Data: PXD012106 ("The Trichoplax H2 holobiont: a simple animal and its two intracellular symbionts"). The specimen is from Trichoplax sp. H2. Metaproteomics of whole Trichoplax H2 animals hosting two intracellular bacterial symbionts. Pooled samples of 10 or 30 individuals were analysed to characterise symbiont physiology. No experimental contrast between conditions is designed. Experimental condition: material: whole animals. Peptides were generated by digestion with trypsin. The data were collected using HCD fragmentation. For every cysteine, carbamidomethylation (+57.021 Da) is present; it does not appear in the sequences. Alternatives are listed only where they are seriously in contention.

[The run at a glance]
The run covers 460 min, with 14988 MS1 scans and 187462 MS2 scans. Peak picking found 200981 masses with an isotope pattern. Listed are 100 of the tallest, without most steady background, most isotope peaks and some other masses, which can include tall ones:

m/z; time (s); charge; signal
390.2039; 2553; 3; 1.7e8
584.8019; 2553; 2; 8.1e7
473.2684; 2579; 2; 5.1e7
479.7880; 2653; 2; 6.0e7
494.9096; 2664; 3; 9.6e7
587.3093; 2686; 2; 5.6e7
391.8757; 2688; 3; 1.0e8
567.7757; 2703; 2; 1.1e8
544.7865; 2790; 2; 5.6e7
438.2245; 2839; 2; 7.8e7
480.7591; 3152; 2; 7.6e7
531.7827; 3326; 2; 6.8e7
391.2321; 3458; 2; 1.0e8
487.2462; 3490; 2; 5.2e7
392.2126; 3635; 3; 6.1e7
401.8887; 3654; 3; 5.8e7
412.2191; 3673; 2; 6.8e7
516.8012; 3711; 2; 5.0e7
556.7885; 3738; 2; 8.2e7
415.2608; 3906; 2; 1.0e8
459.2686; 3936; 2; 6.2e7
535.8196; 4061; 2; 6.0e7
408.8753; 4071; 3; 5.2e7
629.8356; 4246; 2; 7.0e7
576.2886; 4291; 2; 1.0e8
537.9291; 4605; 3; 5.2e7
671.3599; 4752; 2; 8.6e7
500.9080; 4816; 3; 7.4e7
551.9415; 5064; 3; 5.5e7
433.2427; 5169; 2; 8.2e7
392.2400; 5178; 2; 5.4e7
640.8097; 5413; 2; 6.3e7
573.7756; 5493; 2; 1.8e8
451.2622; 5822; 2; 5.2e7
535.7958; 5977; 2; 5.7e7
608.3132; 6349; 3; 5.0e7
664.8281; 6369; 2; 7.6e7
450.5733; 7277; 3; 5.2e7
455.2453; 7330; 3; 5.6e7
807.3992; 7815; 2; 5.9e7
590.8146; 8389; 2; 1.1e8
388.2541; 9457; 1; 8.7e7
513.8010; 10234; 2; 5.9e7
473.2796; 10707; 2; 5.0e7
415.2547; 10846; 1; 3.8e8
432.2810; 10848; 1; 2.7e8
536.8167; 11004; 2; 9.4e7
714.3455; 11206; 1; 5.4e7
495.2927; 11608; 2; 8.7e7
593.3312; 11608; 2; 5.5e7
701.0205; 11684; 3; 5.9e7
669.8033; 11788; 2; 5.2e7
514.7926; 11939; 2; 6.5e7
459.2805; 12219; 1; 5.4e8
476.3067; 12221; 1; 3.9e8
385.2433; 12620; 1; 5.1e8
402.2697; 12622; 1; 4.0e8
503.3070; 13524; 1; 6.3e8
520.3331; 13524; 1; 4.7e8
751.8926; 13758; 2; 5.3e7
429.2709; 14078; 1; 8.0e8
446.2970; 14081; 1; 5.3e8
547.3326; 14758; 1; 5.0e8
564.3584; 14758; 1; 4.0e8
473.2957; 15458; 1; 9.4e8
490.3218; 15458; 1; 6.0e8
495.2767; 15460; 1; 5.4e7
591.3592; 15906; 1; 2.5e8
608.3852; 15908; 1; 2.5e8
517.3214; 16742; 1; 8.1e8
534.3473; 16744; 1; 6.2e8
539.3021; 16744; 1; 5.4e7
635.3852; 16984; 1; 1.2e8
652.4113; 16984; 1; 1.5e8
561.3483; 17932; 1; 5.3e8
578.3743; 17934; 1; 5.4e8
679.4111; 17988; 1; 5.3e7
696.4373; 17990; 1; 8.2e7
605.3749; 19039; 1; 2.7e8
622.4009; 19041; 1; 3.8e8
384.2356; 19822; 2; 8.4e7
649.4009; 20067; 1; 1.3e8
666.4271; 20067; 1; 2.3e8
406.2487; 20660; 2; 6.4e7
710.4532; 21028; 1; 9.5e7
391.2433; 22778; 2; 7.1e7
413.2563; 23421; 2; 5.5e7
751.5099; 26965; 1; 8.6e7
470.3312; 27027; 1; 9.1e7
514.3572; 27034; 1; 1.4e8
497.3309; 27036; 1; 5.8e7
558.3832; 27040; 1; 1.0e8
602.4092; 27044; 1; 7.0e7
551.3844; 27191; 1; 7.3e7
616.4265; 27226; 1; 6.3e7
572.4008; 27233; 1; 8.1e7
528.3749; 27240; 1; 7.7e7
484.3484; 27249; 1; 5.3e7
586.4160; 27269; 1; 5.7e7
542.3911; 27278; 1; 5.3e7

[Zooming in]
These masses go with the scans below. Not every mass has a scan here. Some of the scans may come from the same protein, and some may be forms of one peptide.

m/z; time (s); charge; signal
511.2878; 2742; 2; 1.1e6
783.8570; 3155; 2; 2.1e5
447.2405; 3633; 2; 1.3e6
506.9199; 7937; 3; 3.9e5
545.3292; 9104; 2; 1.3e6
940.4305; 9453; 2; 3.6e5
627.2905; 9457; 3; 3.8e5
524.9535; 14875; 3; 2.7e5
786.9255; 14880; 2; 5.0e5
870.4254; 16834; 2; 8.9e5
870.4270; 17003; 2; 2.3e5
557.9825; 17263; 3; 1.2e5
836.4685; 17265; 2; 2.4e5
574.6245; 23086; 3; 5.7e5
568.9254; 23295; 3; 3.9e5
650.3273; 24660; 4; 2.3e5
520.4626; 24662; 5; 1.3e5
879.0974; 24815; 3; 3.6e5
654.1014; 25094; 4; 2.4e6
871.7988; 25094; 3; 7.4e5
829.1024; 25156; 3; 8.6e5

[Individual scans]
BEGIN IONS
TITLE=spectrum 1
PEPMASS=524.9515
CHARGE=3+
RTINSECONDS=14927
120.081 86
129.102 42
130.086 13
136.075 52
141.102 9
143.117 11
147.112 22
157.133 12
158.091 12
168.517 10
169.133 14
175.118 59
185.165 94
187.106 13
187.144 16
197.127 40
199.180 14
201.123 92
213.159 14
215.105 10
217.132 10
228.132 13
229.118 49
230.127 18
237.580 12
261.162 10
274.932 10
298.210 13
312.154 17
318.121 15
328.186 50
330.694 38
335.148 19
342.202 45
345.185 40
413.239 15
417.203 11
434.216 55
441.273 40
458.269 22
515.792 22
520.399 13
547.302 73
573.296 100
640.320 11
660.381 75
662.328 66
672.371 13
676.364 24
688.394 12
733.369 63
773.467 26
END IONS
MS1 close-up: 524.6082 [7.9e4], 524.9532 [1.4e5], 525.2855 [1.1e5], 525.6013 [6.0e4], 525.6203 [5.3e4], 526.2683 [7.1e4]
Fragment assignments:
175.118: y1 +R
335.148: y2 +C
434.216: y3 +V
547.302: y4 +I
662.328: y5 +D
733.369: y6 +A
213.159: b2 +IV
328.186: b3 +D
441.273: b4 +L
158.091: y1-17
318.121: y2-17
185.165: a2
298.210: internal-LLA
342.202: internal-DLL
413.239: internal-DLLA
Candidates, best first:
- IVDLLASQADIVCR: very high
Source protein: Adenylosuccinate synthetase (TRIADDRAFT_26635, B3S0D3, Trichoplax adhaerens)

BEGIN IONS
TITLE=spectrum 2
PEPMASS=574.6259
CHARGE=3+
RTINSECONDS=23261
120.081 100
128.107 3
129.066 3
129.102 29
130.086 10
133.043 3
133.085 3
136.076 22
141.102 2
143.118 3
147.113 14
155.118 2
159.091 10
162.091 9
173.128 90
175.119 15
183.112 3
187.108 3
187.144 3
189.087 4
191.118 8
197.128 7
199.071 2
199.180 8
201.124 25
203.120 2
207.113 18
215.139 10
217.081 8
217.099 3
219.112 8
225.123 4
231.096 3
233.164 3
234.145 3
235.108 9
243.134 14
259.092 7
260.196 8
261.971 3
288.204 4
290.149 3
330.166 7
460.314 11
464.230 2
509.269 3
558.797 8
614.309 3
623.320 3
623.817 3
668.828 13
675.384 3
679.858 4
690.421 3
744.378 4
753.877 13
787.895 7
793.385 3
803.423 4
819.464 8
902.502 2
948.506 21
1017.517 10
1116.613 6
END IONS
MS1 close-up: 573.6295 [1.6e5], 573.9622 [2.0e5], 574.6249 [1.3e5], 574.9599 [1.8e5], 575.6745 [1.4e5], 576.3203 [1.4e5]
Fragment assignments:
175.119: y1 +R
803.423: y6
902.502: y7 +V
1017.517: y8 +D
509.269: y8^2
558.797: y9^2 +V
623.320: y10^2 +E
679.858: y11^2 +L
744.378: y12^2 +E
787.895: y13^2 +S
235.108: b2 +FS
614.309: y10-18^2
217.099: b2-18
207.113: a2
330.166: internal-SEL
120.081: immonium F
623.817: y10^2 iso1
Candidates, best first:
- FSELEVDVEKELER: very high
Source protein: Adenylosuccinate synthetase (TRIADDRAFT_26635, B3S0D3, Trichoplax adhaerens)

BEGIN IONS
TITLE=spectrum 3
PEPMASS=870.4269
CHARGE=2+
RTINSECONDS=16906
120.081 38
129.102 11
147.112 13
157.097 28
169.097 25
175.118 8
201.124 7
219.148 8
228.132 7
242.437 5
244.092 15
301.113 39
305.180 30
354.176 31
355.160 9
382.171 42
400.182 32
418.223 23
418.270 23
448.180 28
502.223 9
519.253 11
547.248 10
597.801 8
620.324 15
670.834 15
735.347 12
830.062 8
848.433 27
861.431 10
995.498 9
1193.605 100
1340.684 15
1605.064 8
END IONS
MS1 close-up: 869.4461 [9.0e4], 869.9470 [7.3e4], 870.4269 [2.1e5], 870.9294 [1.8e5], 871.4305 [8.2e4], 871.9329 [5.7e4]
Fragment assignments:
147.112: y1 +K
305.180: y3 +GT
418.270: y4 +I
620.324: y6 +SD
735.347: y7 +D
848.433: y8 +L
995.498: y9 +F
1193.605: y11 +PT
1340.684: y12 +F
670.834: y12^2
157.097: b2 +VG
228.132: b3 +A
400.182: b5 +GD
547.248: b6 +F
382.171: b5-18
129.102: a2
519.253: a6
861.431: precursor-18^2
244.092: internal-AGD
301.113: internal-GAGD
120.081: immonium F
Candidates, best first:
- VGAGDFPTFLDSDIGTK: very high
Source protein: Adenylosuccinate synthetase (TRIADDRAFT_26635, B3S0D3, Trichoplax adhaerens)

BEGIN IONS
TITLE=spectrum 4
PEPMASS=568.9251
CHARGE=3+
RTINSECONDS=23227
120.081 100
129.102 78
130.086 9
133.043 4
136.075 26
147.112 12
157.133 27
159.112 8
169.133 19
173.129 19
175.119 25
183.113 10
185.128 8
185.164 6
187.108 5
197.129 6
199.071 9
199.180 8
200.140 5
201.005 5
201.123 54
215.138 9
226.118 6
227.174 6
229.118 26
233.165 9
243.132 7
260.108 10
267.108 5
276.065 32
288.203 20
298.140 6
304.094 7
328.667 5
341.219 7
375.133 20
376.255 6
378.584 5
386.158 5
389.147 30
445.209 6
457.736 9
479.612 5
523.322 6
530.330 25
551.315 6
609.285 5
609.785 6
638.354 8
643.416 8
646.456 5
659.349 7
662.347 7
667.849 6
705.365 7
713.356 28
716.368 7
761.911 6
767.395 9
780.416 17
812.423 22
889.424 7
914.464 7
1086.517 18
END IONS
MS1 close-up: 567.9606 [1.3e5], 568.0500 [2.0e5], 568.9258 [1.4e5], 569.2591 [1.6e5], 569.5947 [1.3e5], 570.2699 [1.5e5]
Fragment assignments:
147.112: y1 +K
376.255: y3 +TK
523.322: y4 +F
638.354: y5 +D
767.395: y6 +E
914.464: y7 +F
457.736: y7^2
1086.517: y9 +GD
609.285: y10^2 +M
260.108: b2 +VC
375.133: b3 +D
129.102: y1-18
130.086: y1-17
389.147: internal-CDL
120.081: immonium F
133.043: immonium C(cam)
609.785: y10^2 iso1
Candidates, best first:
- VCDLMGDFEDFTKK: very high
Source protein: Adenylosuccinate synthetase (TRIADDRAFT_26635, B3S0D3, Trichoplax adhaerens)

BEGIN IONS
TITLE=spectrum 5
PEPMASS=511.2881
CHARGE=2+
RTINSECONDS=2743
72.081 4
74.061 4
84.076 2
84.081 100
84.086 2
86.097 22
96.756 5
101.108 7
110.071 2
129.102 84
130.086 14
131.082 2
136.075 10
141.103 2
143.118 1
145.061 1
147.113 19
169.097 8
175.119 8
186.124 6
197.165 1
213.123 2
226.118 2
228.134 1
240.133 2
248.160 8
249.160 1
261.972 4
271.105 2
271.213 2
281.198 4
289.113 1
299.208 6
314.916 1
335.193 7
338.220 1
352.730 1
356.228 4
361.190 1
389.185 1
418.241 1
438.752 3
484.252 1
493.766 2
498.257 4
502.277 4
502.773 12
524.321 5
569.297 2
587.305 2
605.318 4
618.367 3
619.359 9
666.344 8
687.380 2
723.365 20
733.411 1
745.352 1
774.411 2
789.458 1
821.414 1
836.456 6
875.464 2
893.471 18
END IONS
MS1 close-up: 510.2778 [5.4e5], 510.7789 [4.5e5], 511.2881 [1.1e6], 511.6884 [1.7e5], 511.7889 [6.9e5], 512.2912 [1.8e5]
Fragment assignments:
147.113: y1 +K
248.160: y2 +T
335.193: y3 +S
498.257: y4 +Y
569.297: y5 +A
666.344: y6 +P
723.365: y7 +G
836.456: y8 +I
893.471: y9 +G
186.124: b2 +KG
299.208: b3 +I
356.228: b4 +G
524.321: b6 +PA
687.380: b7 +Y
774.411: b8 +S
875.464: b9 +T
129.102: y1-18
130.086: y1-17
169.097: b2-17
281.198: b3-18
338.220: b4-18
101.108: a1
271.213: a3
502.277: precursor-18^2
502.773: precursor-17^2
226.118: internal-GPA
228.134: internal-GIG
389.185: internal-GPAY
74.061: immonium T
84.081: immonium K-17
86.097: immonium L/I
136.075: immonium Y
Candidates, best first:
- KGIGPAYSTK: very high
Source protein: Adenylosuccinate synthetase (TRIADDRAFT_26635, B3S0D3, Trichoplax adhaerens)

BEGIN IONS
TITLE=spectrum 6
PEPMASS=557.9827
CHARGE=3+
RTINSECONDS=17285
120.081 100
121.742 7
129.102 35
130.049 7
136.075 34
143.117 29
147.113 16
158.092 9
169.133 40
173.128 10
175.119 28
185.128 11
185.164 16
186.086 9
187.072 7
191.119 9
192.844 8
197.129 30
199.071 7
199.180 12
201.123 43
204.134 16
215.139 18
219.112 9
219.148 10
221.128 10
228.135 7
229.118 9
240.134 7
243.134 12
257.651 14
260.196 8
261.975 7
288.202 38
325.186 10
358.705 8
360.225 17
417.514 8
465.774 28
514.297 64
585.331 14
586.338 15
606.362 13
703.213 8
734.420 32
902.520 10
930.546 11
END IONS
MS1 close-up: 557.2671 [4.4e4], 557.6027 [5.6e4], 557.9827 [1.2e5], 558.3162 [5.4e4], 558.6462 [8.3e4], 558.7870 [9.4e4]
Fragment assignments:
147.113: y1 +K
204.134: y2 +G
360.225: y4 +GV
606.362: y6 +FV
734.420: y7 +Q
930.546: y9 +PV
465.774: y9^2
243.134: b2 +IE
129.102: y1-18
215.139: a2
325.186: internal-PVQ
120.081: immonium F
Candidates, best first:
- IEELSGIPVQFVGVGK: high
Source protein: Adenylosuccinate synthetase (TRIADDRAFT_26635, B3S0D3, Trichoplax adhaerens)

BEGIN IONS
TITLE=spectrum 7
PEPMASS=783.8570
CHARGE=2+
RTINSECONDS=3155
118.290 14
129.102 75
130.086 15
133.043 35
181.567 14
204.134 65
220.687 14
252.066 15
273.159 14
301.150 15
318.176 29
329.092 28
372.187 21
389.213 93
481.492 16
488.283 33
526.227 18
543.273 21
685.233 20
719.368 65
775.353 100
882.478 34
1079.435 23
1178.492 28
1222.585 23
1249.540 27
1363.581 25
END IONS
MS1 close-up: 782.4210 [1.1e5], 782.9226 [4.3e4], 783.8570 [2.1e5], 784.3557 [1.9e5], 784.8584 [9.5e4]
Fragment assignments:
204.134: y2 +GK
318.176: y3 +N
389.213: y4 +A
488.283: y5 +V
882.478: y9
329.092: b3 +CQ[Ammonia-loss]G
685.233: b7
1079.435: b11
1178.492: b12 +V
1249.540: b13 +A
1363.581: b14 +N
129.102: y1-18
130.086: y1-17
301.150: y3-17
372.187: y4-17
133.043: a1
775.353: precursor-17^2
Candidates, best first:
- CQ[Ammonia-loss]GGNNAGHTVVANGK: very low
- CQGGNN[Ammonia-loss]AGHTVVANGK: very low
- CQGGN[Ammonia-loss]NAGHTVVANGK: very low
Source protein: Adenylosuccinate synthetase (TRIADDRAFT_26635, B3S0D3, Trichoplax adhaerens), if the peptide is right

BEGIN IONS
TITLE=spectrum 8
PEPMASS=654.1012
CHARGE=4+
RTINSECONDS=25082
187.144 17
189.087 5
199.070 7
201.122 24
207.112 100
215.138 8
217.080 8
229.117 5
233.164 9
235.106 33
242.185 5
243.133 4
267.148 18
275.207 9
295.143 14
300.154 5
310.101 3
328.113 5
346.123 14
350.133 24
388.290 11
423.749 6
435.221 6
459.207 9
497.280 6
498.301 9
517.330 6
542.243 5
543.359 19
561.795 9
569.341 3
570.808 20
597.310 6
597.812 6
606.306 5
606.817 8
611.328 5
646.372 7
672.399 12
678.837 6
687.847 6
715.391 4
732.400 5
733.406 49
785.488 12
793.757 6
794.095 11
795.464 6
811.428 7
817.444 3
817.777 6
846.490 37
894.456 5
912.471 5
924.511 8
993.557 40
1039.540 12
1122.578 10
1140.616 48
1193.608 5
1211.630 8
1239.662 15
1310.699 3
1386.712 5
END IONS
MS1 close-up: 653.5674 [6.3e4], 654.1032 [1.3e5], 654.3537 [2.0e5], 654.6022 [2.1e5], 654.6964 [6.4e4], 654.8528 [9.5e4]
Fragment assignments:
275.207: y2 +KK
388.290: y3 +L
517.330: y4 +E
646.372: y5 +E
733.406: y6 +S
846.490: y7 +L
423.749: y7^2
993.557: y8 +F
497.280: y8^2
1140.616: y9 +F
570.808: y9^2
793.757: y20^3
817.444: y21^3 +A
235.106: b2 +YA
350.133: b3 +D
732.400: b6 +IIR
687.847: b12^2
678.837: b12-18^2
207.112: a2
189.087: internal-DT-28
199.070: internal-DT-18
201.122: internal-SI
215.138: internal-IE-28
217.080: internal-DT
229.117: internal-DI
242.185: internal-LK
243.133: internal-IE
267.148: internal-FF-28
295.143: internal-FF
300.154: internal-ADI
328.113: internal-EDT-18
346.123: internal-EDT
459.207: internal-IEDT
498.301: internal-DIIR
542.243: internal-PSIED
794.095: y20^3 iso1
817.777: y21^3 iso1
Candidates, best first:
- YADIIRPSIEDTVFFLSEELKK: very high
Source protein: Adenylosuccinate synthetase (TRIADDRAFT_26635, B3S0D3, Trichoplax adhaerens)

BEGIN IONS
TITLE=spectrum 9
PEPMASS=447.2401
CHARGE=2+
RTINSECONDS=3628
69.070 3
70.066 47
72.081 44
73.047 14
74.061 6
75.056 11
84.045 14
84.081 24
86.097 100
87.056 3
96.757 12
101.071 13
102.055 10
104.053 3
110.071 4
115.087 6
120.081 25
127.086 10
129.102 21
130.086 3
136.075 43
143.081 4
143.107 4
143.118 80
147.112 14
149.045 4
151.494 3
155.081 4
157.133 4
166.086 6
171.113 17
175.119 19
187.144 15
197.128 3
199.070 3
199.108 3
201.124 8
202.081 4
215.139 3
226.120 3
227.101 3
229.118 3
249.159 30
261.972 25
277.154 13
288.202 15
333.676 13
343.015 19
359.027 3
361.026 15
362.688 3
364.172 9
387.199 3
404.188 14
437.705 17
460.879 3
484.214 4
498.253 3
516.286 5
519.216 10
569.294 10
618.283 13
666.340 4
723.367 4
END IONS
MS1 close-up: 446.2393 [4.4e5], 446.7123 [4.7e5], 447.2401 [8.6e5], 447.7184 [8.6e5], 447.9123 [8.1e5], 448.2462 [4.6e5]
Compared with scan 5, this peptide measures about 128.10 Da lighter. The peaks in common include that scan's y1, y4, y5, y6 and y7. Moved by the same mass: that scan's b3 to 171.113 (b2 here).
Fragment assignments:
147.112: y1 +K
498.253: y4 +YST
569.294: y5 +A
666.340: y6 +P
333.676: y6^2
723.367: y7 +G
171.113: b2 +GI
129.102: y1-18
130.086: y1-17
143.118: a2
226.120: internal-GPA
70.066: immonium P
74.061: immonium T
84.081: immonium K-17
86.097: immonium L/I
136.075: immonium Y
Candidates, best first:
- GIGPAYSTK: very high
Source protein: Adenylosuccinate synthetase (TRIADDRAFT_26635, B3S0D3, Trichoplax adhaerens)

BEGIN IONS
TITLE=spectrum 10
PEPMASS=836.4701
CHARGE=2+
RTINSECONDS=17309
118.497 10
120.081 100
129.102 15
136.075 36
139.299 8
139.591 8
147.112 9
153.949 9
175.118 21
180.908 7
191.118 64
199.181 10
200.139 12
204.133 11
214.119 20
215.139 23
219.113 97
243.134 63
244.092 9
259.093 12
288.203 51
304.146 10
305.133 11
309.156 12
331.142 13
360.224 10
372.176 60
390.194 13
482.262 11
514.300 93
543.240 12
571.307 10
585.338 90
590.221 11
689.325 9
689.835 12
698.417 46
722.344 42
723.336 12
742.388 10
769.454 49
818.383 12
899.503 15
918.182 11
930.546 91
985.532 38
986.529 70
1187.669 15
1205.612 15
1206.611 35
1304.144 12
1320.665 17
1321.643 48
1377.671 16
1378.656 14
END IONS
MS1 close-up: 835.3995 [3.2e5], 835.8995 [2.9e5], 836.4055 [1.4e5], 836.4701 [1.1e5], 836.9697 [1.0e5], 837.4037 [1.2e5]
Same neutral mass as scan 6, in a different charge state and at about the same time. The peaks in common include scan 6's b2, y1, y2, y4 and y9.
Fragment assignments:
147.112: y1 +K
204.133: y2 +G
360.224: y4 +GV
930.546: y9
1187.669: y12 +SGI
243.134: b2 +IE
372.176: b3 +E
742.388: b7
129.102: y1-18
585.338: y12-18^2
215.139: a2
214.119: internal-GVG
120.081: immonium F
Candidates, best first:
- IEELSGIPVQFVGVGK: high
Source protein: Adenylosuccinate synthetase (TRIADDRAFT_26635, B3S0D3, Trichoplax adhaerens)
Likely co-fragmented peptide: FAMDGYSEALAPELR, 2+, precursor 835.40. Ions: y1 175.118, b2 219.113, y2 288.203, y4 514.300, y6 698.417, y7 769.454, y9 985.532, y11 1205.612

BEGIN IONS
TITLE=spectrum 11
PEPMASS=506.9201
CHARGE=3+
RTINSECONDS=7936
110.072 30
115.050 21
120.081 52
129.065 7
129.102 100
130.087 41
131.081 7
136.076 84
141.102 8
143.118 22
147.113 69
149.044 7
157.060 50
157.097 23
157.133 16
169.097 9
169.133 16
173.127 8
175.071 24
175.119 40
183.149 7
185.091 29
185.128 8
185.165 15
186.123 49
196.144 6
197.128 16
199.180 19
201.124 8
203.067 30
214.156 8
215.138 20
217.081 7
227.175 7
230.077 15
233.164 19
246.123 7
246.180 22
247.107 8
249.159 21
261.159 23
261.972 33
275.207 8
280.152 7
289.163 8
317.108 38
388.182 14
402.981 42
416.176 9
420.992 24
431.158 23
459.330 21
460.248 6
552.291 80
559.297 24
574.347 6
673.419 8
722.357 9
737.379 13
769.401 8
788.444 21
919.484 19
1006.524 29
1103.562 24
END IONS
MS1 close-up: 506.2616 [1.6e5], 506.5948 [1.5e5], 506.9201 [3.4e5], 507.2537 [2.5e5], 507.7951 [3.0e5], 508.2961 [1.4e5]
Fragment assignments: -
Candidates, best first: no confident match

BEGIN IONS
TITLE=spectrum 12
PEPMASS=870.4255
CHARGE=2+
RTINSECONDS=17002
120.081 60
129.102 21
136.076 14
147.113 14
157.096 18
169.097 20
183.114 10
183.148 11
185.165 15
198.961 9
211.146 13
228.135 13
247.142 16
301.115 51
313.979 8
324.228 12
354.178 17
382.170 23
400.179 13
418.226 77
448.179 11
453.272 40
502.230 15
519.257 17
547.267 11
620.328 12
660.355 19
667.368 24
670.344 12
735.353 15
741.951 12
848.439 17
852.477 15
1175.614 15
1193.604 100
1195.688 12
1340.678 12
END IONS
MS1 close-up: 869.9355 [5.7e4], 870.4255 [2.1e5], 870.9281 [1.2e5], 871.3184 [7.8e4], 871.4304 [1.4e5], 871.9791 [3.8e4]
Same precursor as scan 3, but 2 min later. Recurring here: scan 3's b3, b5, y1, y6, y7, y8, y11 and y12.
Fragment assignments:
147.113: y1 +K
620.328: y6
735.353: y7 +D
848.439: y8 +L
1193.604: y11 +PTF
1340.678: y12 +F
157.096: b2 +VG
228.135: b3 +A
400.179: b5 +GD
1175.614: y11-18
382.170: b5-18
129.102: a2
301.115: internal-GAGD
120.081: immonium F
Candidates, best first:
- VGAGDFPTFLDSDIGTK: very high
Source protein: Adenylosuccinate synthetase (TRIADDRAFT_26635, B3S0D3, Trichoplax adhaerens)

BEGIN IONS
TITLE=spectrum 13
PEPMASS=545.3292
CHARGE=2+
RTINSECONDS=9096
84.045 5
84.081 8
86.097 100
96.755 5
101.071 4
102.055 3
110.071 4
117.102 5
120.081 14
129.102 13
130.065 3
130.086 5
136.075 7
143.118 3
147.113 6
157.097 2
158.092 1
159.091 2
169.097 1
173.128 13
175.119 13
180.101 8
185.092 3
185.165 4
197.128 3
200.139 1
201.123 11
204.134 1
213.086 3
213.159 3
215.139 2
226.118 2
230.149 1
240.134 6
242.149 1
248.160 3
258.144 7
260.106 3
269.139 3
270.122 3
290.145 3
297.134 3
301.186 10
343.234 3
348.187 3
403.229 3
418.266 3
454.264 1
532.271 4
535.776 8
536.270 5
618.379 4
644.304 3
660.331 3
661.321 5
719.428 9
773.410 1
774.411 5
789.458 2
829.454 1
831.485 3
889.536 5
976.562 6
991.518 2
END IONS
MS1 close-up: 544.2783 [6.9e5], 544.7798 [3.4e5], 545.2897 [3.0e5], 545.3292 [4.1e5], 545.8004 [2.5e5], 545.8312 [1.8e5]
Fragment assignments:
147.113: y1 +K
248.160: y2 +T
418.266: y4 +AV
618.379: y6 +SI
719.428: y7 +T
889.536: y9 +GL
976.562: y10 +S
201.123: b2 +IS
258.144: b3 +G
129.102: y1-18
130.086: y1-17
301.186: y6-17^2
240.134: b3-18
454.264: b5-18
173.128: a2
230.149: a3
197.128: internal-LT-18
215.139: internal-LT
84.081: immonium K-17
86.097: immonium L/I
Candidates, best first:
- ISGLTSIAVTK: very high
Source protein: Adenylosuccinate synthetase (TRIADDRAFT_26635, B3S0D3, Trichoplax adhaerens)
Likely co-fragmented peptide: QWLQEIDR, 2+, precursor 544.28. Ions: y1 175.119, y2 290.145, y3 403.229, y4 532.271, y5 660.331, y6 773.410

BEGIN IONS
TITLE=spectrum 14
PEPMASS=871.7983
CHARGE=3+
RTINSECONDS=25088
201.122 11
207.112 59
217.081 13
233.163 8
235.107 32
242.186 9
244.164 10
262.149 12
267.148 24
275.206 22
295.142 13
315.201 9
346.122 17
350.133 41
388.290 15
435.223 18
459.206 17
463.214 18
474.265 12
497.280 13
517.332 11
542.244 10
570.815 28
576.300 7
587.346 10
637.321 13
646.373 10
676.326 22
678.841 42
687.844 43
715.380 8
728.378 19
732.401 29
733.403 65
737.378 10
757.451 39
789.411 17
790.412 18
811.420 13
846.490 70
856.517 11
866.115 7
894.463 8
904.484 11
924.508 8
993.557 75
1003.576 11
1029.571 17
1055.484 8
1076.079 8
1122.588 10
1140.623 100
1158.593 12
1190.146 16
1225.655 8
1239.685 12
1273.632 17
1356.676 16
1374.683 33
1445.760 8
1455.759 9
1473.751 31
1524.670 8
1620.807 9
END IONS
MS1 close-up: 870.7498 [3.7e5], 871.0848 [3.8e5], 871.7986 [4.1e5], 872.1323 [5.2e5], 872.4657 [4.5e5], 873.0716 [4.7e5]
Same neutral mass as scan 8, in a different charge state and at about the same time. Recurring here: scan 8's y4, y5, y6, y7, y8, y8^2, y9 and y9^2.
Fragment assignments:
275.206: y2 +KK
388.290: y3 +L
517.332: y4 +E
646.373: y5 +E
733.403: y6 +S
846.490: y7 +L
993.557: y8 +F
497.280: y8^2
1140.623: y9 +F
570.815: y9^2
1239.685: y10 +V
1455.759: y12 +DT
728.378: y12^2
1076.079: y18^2
1190.146: y20^2 +DI
1225.655: y21^2 +A
235.107: b2 +YA
350.133: b3 +D
463.214: b4 +I
576.300: b5 +I
732.401: b6 +R
1029.571: b9 +PSI
1273.632: b11 +ED
637.321: b11^2
1374.683: b12 +T
687.844: b12^2
1473.751: b13 +V
737.378: b13^2
1620.807: b14 +F
715.380: b6-17
1356.676: b12-18
678.841: b12-18^2
207.112: a2
435.223: a4
1445.760: a13
866.115: precursor-17^3
201.122: internal-SI
217.081: internal-DT
242.186: internal-LK
267.148: internal-FF-28
295.142: internal-FF
346.122: internal-EDT
459.206: internal-IEDT
542.244: internal-PSIED
Candidates, best first:
- YADIIRPSIEDTVFFLSEELKK: very high
Source protein: Adenylosuccinate synthetase (TRIADDRAFT_26635, B3S0D3, Trichoplax adhaerens)

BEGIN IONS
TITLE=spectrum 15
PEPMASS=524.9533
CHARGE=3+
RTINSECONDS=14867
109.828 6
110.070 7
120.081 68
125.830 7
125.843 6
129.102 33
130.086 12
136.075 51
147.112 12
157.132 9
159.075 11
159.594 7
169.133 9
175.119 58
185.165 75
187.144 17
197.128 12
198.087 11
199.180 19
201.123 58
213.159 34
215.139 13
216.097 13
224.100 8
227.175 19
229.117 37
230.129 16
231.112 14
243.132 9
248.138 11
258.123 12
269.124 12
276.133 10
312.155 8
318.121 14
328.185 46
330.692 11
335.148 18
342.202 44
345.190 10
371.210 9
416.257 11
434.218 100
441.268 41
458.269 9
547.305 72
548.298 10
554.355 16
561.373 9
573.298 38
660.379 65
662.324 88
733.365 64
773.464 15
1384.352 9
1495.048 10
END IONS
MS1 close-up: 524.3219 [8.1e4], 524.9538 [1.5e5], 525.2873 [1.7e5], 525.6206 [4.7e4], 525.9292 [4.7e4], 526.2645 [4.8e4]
Same precursor as scan 1. Shared peaks include that scan's b3, b4, y1, y2, y3, y4, y5 and y6.
Fragment assignments:
175.119: y1 +R
335.148: y2 +C
434.218: y3 +V
547.305: y4 +I
662.324: y5 +D
733.365: y6 +A
213.159: b2 +IV
328.185: b3 +D
441.268: b4 +L
554.355: b5 +L
318.121: y2-17
185.165: a2
159.075: internal-AS
198.087: internal-SQ-18
199.180: internal-LL-28
201.123: internal-DL-28
216.097: internal-SQ
227.175: internal-LL
229.117: internal-DL
342.202: internal-DLL
Candidates, best first:
- IVDLLASQADIVCR: very high
Source protein: Adenylosuccinate synthetase (TRIADDRAFT_26635, B3S0D3, Trichoplax adhaerens)

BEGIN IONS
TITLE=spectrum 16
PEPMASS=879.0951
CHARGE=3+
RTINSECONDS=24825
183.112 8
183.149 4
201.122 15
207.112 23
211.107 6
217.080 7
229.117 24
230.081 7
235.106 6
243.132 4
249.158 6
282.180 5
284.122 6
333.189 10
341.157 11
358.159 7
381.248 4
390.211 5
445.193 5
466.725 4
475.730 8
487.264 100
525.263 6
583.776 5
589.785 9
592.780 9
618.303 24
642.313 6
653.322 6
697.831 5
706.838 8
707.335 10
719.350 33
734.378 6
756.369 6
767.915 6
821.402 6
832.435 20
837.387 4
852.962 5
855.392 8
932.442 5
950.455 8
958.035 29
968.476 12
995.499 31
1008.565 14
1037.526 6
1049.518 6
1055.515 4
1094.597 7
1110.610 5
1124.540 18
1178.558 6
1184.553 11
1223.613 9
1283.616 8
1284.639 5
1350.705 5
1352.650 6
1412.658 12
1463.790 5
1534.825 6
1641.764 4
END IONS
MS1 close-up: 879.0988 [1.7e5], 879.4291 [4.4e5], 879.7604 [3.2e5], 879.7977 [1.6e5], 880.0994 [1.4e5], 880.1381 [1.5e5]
Fragment assignments:
333.189: y2 +WK
390.211: y3 +G
487.264: y4 +P
618.303: y5 +M
719.350: y6 +T
832.435: y7 +I
995.499: y8 +Y
1124.540: y9 +E
1223.613: y10 +V
1352.650: y11 +E
235.106: b2 +SF
855.392: b8
968.476: b9 +L
1055.515: b10 +S
1184.553: b11 +E
592.780: b11^2
1283.616: b12 +V
642.313: b12^2
1412.658: b13 +E
706.838: b13^2
756.369: b14^2 +V
837.387: b8-18
583.776: b11-18^2
697.831: b13-18^2
207.112: a2
183.112: internal-SI-18
201.122: internal-SI
211.107: internal-EV-18
217.080: internal-SE
229.117: internal-EV
284.122: internal-PAD
341.157: internal-PGW
358.159: internal-EVE
445.193: internal-SEVE
707.335: b13^2 iso1
Candidates, best first:
- SFPADHSILSEVEVEYITMPGWK: very high
Source protein: Adenylosuccinate synthetase (TRIADDRAFT_26635, B3S0D3, Trichoplax adhaerens)

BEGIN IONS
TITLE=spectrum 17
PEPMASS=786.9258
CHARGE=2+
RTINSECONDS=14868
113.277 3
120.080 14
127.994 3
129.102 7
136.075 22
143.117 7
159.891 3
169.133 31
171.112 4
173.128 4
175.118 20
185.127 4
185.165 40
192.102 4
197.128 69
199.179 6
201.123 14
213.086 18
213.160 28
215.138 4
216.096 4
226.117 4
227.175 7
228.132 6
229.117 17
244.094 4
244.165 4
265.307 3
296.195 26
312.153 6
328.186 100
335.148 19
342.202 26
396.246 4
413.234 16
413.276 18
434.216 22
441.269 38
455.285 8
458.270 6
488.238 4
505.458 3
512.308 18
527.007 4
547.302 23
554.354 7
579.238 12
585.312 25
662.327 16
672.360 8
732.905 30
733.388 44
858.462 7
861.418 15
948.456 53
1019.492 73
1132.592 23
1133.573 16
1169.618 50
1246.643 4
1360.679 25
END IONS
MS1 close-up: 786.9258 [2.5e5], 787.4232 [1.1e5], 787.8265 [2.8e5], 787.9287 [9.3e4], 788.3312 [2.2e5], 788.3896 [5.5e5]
The same neutral mass as scan 15, in a different charge state and at about the same time. The peaks in common include that scan's b3, b4, b5, y1, y2, y3, y4 and y5.
Fragment assignments:
175.118: y1 +R
335.148: y2 +C
434.216: y3 +V
547.302: y4 +I
662.327: y5 +D
861.418: y7 +QA
948.456: y8 +S
1019.492: y9 +A
1360.679: y12 +DLL
213.160: b2 +IV
328.186: b3 +D
441.269: b4 +L
554.354: b5 +L
185.165: a2
413.276: a4
185.127: internal-LA
199.179: internal-LL-28
201.123: internal-DL-28
216.096: internal-SQ
227.175: internal-LL
229.117: internal-DL
342.202: internal-DLL
Candidates, best first:
- IVDLLASQADIVCR: very high
Source protein: Adenylosuccinate synthetase (TRIADDRAFT_26635, B3S0D3, Trichoplax adhaerens)

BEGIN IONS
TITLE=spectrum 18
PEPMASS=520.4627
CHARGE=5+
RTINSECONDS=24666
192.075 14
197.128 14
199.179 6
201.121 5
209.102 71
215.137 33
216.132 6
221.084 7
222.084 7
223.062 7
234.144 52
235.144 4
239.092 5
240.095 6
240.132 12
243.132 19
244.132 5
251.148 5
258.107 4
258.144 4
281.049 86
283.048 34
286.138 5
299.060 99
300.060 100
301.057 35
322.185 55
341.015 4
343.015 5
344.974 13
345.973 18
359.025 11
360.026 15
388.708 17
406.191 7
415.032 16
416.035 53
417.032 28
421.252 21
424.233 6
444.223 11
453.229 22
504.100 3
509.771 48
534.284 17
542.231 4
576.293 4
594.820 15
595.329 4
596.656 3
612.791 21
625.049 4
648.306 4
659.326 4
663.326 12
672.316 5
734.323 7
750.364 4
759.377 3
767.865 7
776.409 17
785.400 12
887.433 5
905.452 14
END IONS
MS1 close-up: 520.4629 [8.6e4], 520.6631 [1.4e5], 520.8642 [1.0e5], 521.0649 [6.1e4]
Fragment assignments:
234.144: y2 +SK
406.191: y4 +GD
534.284: y5 +K
663.326: y6 +E
776.409: y7 +L
388.708: y7^2
905.452: y8 +E
453.229: y8^2
509.771: y9^2 +L
594.820: y11^2 +GL
209.102: b2 +AH
322.185: b3 +L
421.252: b4 +V
612.791: b10^2
648.306: b11^2 +A
216.132: y2-18
759.377: y7-17
887.433: y8-18
444.223: y8-18^2
286.138: internal-DGL
542.231: internal-FHQE
Candidates, best first:
- AHLVFDFHQEADGLLELEKGDSK: very high
Source protein: Adenylosuccinate synthetase (TRIADDRAFT_26635, B3S0D3, Trichoplax adhaerens)

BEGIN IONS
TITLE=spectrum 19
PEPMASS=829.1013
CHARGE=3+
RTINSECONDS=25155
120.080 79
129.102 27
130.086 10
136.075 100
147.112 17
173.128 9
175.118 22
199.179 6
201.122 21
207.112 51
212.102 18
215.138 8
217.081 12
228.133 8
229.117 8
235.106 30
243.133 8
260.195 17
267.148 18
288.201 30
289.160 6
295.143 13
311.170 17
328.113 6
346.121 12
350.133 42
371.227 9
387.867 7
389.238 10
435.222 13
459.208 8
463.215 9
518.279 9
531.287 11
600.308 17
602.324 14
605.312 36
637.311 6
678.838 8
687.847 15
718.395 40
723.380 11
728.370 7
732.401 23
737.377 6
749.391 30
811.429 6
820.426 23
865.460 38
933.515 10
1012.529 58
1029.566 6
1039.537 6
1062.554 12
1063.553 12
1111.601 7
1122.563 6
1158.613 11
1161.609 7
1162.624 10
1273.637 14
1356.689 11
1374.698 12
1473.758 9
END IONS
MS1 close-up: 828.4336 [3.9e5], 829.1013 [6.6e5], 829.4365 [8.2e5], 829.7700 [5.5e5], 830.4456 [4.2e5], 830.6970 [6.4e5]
Relative to scan 14, this peptide measures about 128.09 Da lighter. Shared peaks include that scan's b4, b6, b9, b11, b12, b12^2, b13 and b13^2. Moved by the same mass: that scan's y2 to 147.112 (y1 here), y3 to 260.195 (y2 here), y4 to 389.238 (y3 here), y5 to 518.279 (y4 here), y6 to 605.312 (y5 here).
Fragment assignments:
147.112: y1 +K
260.195: y2 +L
389.238: y3 +E
518.279: y4 +E
605.312: y5 +S
718.395: y6 +L
865.460: y7 +F
1012.529: y8 +F
1111.601: y9 +V
1161.609: y20^2
235.106: b2 +YA
350.133: b3 +D
463.215: b4 +I
732.401: b6 +IR
1029.566: b9 +PSI
1158.613: b10 +E
1273.637: b11 +D
1374.698: b12 +T
687.847: b12^2
1473.758: b13 +V
737.377: b13^2
129.102: y1-18
130.086: y1-17
371.227: y3-18
1356.689: b12-18
678.838: b12-18^2
728.370: b13-18^2
207.112: a2
435.222: a4
173.128: internal-SI-28
201.122: internal-SI
215.138: internal-IE-28
217.081: internal-DT
229.117: internal-DI
243.133: internal-IE
267.148: internal-FF-28
295.143: internal-FF
328.113: internal-EDT-18
346.121: internal-EDT
459.208: internal-IEDT
120.080: immonium F
136.075: immonium Y
Candidates, best first:
- YADIIRPSIEDTVFFLSEELK: very high
Source protein: Adenylosuccinate synthetase (TRIADDRAFT_26635, B3S0D3, Trichoplax adhaerens)

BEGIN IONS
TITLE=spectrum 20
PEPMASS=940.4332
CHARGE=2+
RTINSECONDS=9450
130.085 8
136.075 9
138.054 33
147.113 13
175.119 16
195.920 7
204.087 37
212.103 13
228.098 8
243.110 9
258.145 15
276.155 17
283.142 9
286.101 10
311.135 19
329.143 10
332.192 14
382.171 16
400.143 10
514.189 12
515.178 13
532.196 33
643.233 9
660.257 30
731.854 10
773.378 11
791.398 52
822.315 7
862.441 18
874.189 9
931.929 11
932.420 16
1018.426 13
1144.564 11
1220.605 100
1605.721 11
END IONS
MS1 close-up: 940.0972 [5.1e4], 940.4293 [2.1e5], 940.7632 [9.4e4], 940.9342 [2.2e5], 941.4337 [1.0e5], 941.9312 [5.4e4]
Fragment assignments:
147.113: y1 +K
276.155: y2 +E
791.398: y6
862.441: y7 +A
1220.605: y10 +PNF
731.854: y12^2 +NQ
532.196: b5
660.257: b6 +Q
1018.426: b9 +PNF
130.085: y1-17
258.145: y2-18
286.101: b3-18
400.143: b4-18
514.189: b5-18
515.178: b5-17
643.233: b6-17
212.103: internal-PN
243.110: internal-NQ
Candidates, best first:
- [Acetyl]-SSSNNQPNFAPFRDEK: high
Source protein: Adenylosuccinate synthetase (TRIADDRAFT_26635, B3S0D3, Trichoplax adhaerens)

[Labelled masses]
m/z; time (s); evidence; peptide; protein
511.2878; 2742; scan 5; KGIGPAYSTK; TRIADDRAFT_26635
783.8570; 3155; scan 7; CQ[Ammonia-loss]GGNNAGHTVVANGK (only a guess); TRIADDRAFT_26635, if the peptide is right
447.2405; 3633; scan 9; GIGPAYSTK; TRIADDRAFT_26635
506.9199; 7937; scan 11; unassigned; -
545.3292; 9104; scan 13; ISGLTSIAVTK; TRIADDRAFT_26635
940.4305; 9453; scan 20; [Acetyl]-SSSNNQPNFAPFRDEK; TRIADDRAFT_26635
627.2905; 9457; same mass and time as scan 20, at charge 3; [Acetyl]-SSSNNQPNFAPFRDEK; TRIADDRAFT_26635
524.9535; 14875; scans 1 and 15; IVDLLASQADIVCR; TRIADDRAFT_26635
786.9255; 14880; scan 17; IVDLLASQADIVCR; TRIADDRAFT_26635
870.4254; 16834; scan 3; VGAGDFPTFLDSDIGTK; TRIADDRAFT_26635
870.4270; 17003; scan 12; VGAGDFPTFLDSDIGTK; TRIADDRAFT_26635
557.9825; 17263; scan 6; IEELSGIPVQFVGVGK; TRIADDRAFT_26635
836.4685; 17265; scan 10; IEELSGIPVQFVGVGK; TRIADDRAFT_26635
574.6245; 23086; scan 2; FSELEVDVEKELER; TRIADDRAFT_26635
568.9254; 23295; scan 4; VCDLMGDFEDFTKK; TRIADDRAFT_26635
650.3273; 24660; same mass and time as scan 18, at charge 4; AHLVFDFHQEADGLLELEKGDSK; TRIADDRAFT_26635
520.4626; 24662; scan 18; AHLVFDFHQEADGLLELEKGDSK; TRIADDRAFT_26635
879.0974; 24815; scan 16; SFPADHSILSEVEVEYITMPGWK; TRIADDRAFT_26635
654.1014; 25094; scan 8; YADIIRPSIEDTVFFLSEELKK; TRIADDRAFT_26635
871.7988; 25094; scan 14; YADIIRPSIEDTVFFLSEELKK; TRIADDRAFT_26635
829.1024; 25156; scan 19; YADIIRPSIEDTVFFLSEELK; TRIADDRAFT_26635

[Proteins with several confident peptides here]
- Scans 1, 2, 3, 4, 5, 6, 8, 9, 10, 12, 13, 14, 15, 16, 17, 18, 19 and 20: 13 peptides of Adenylosuccinate synthetase (TRIADDRAFT_26635, B3S0D3, Trichoplax adhaerens). These scans cover residues 2-17, 37-50, 122-144, 150-159, 167-180, 192-205, 209-230, 290-306, 338-348, 373-395 and 418-433 of its 442 residues. Scan 7 may belong here too.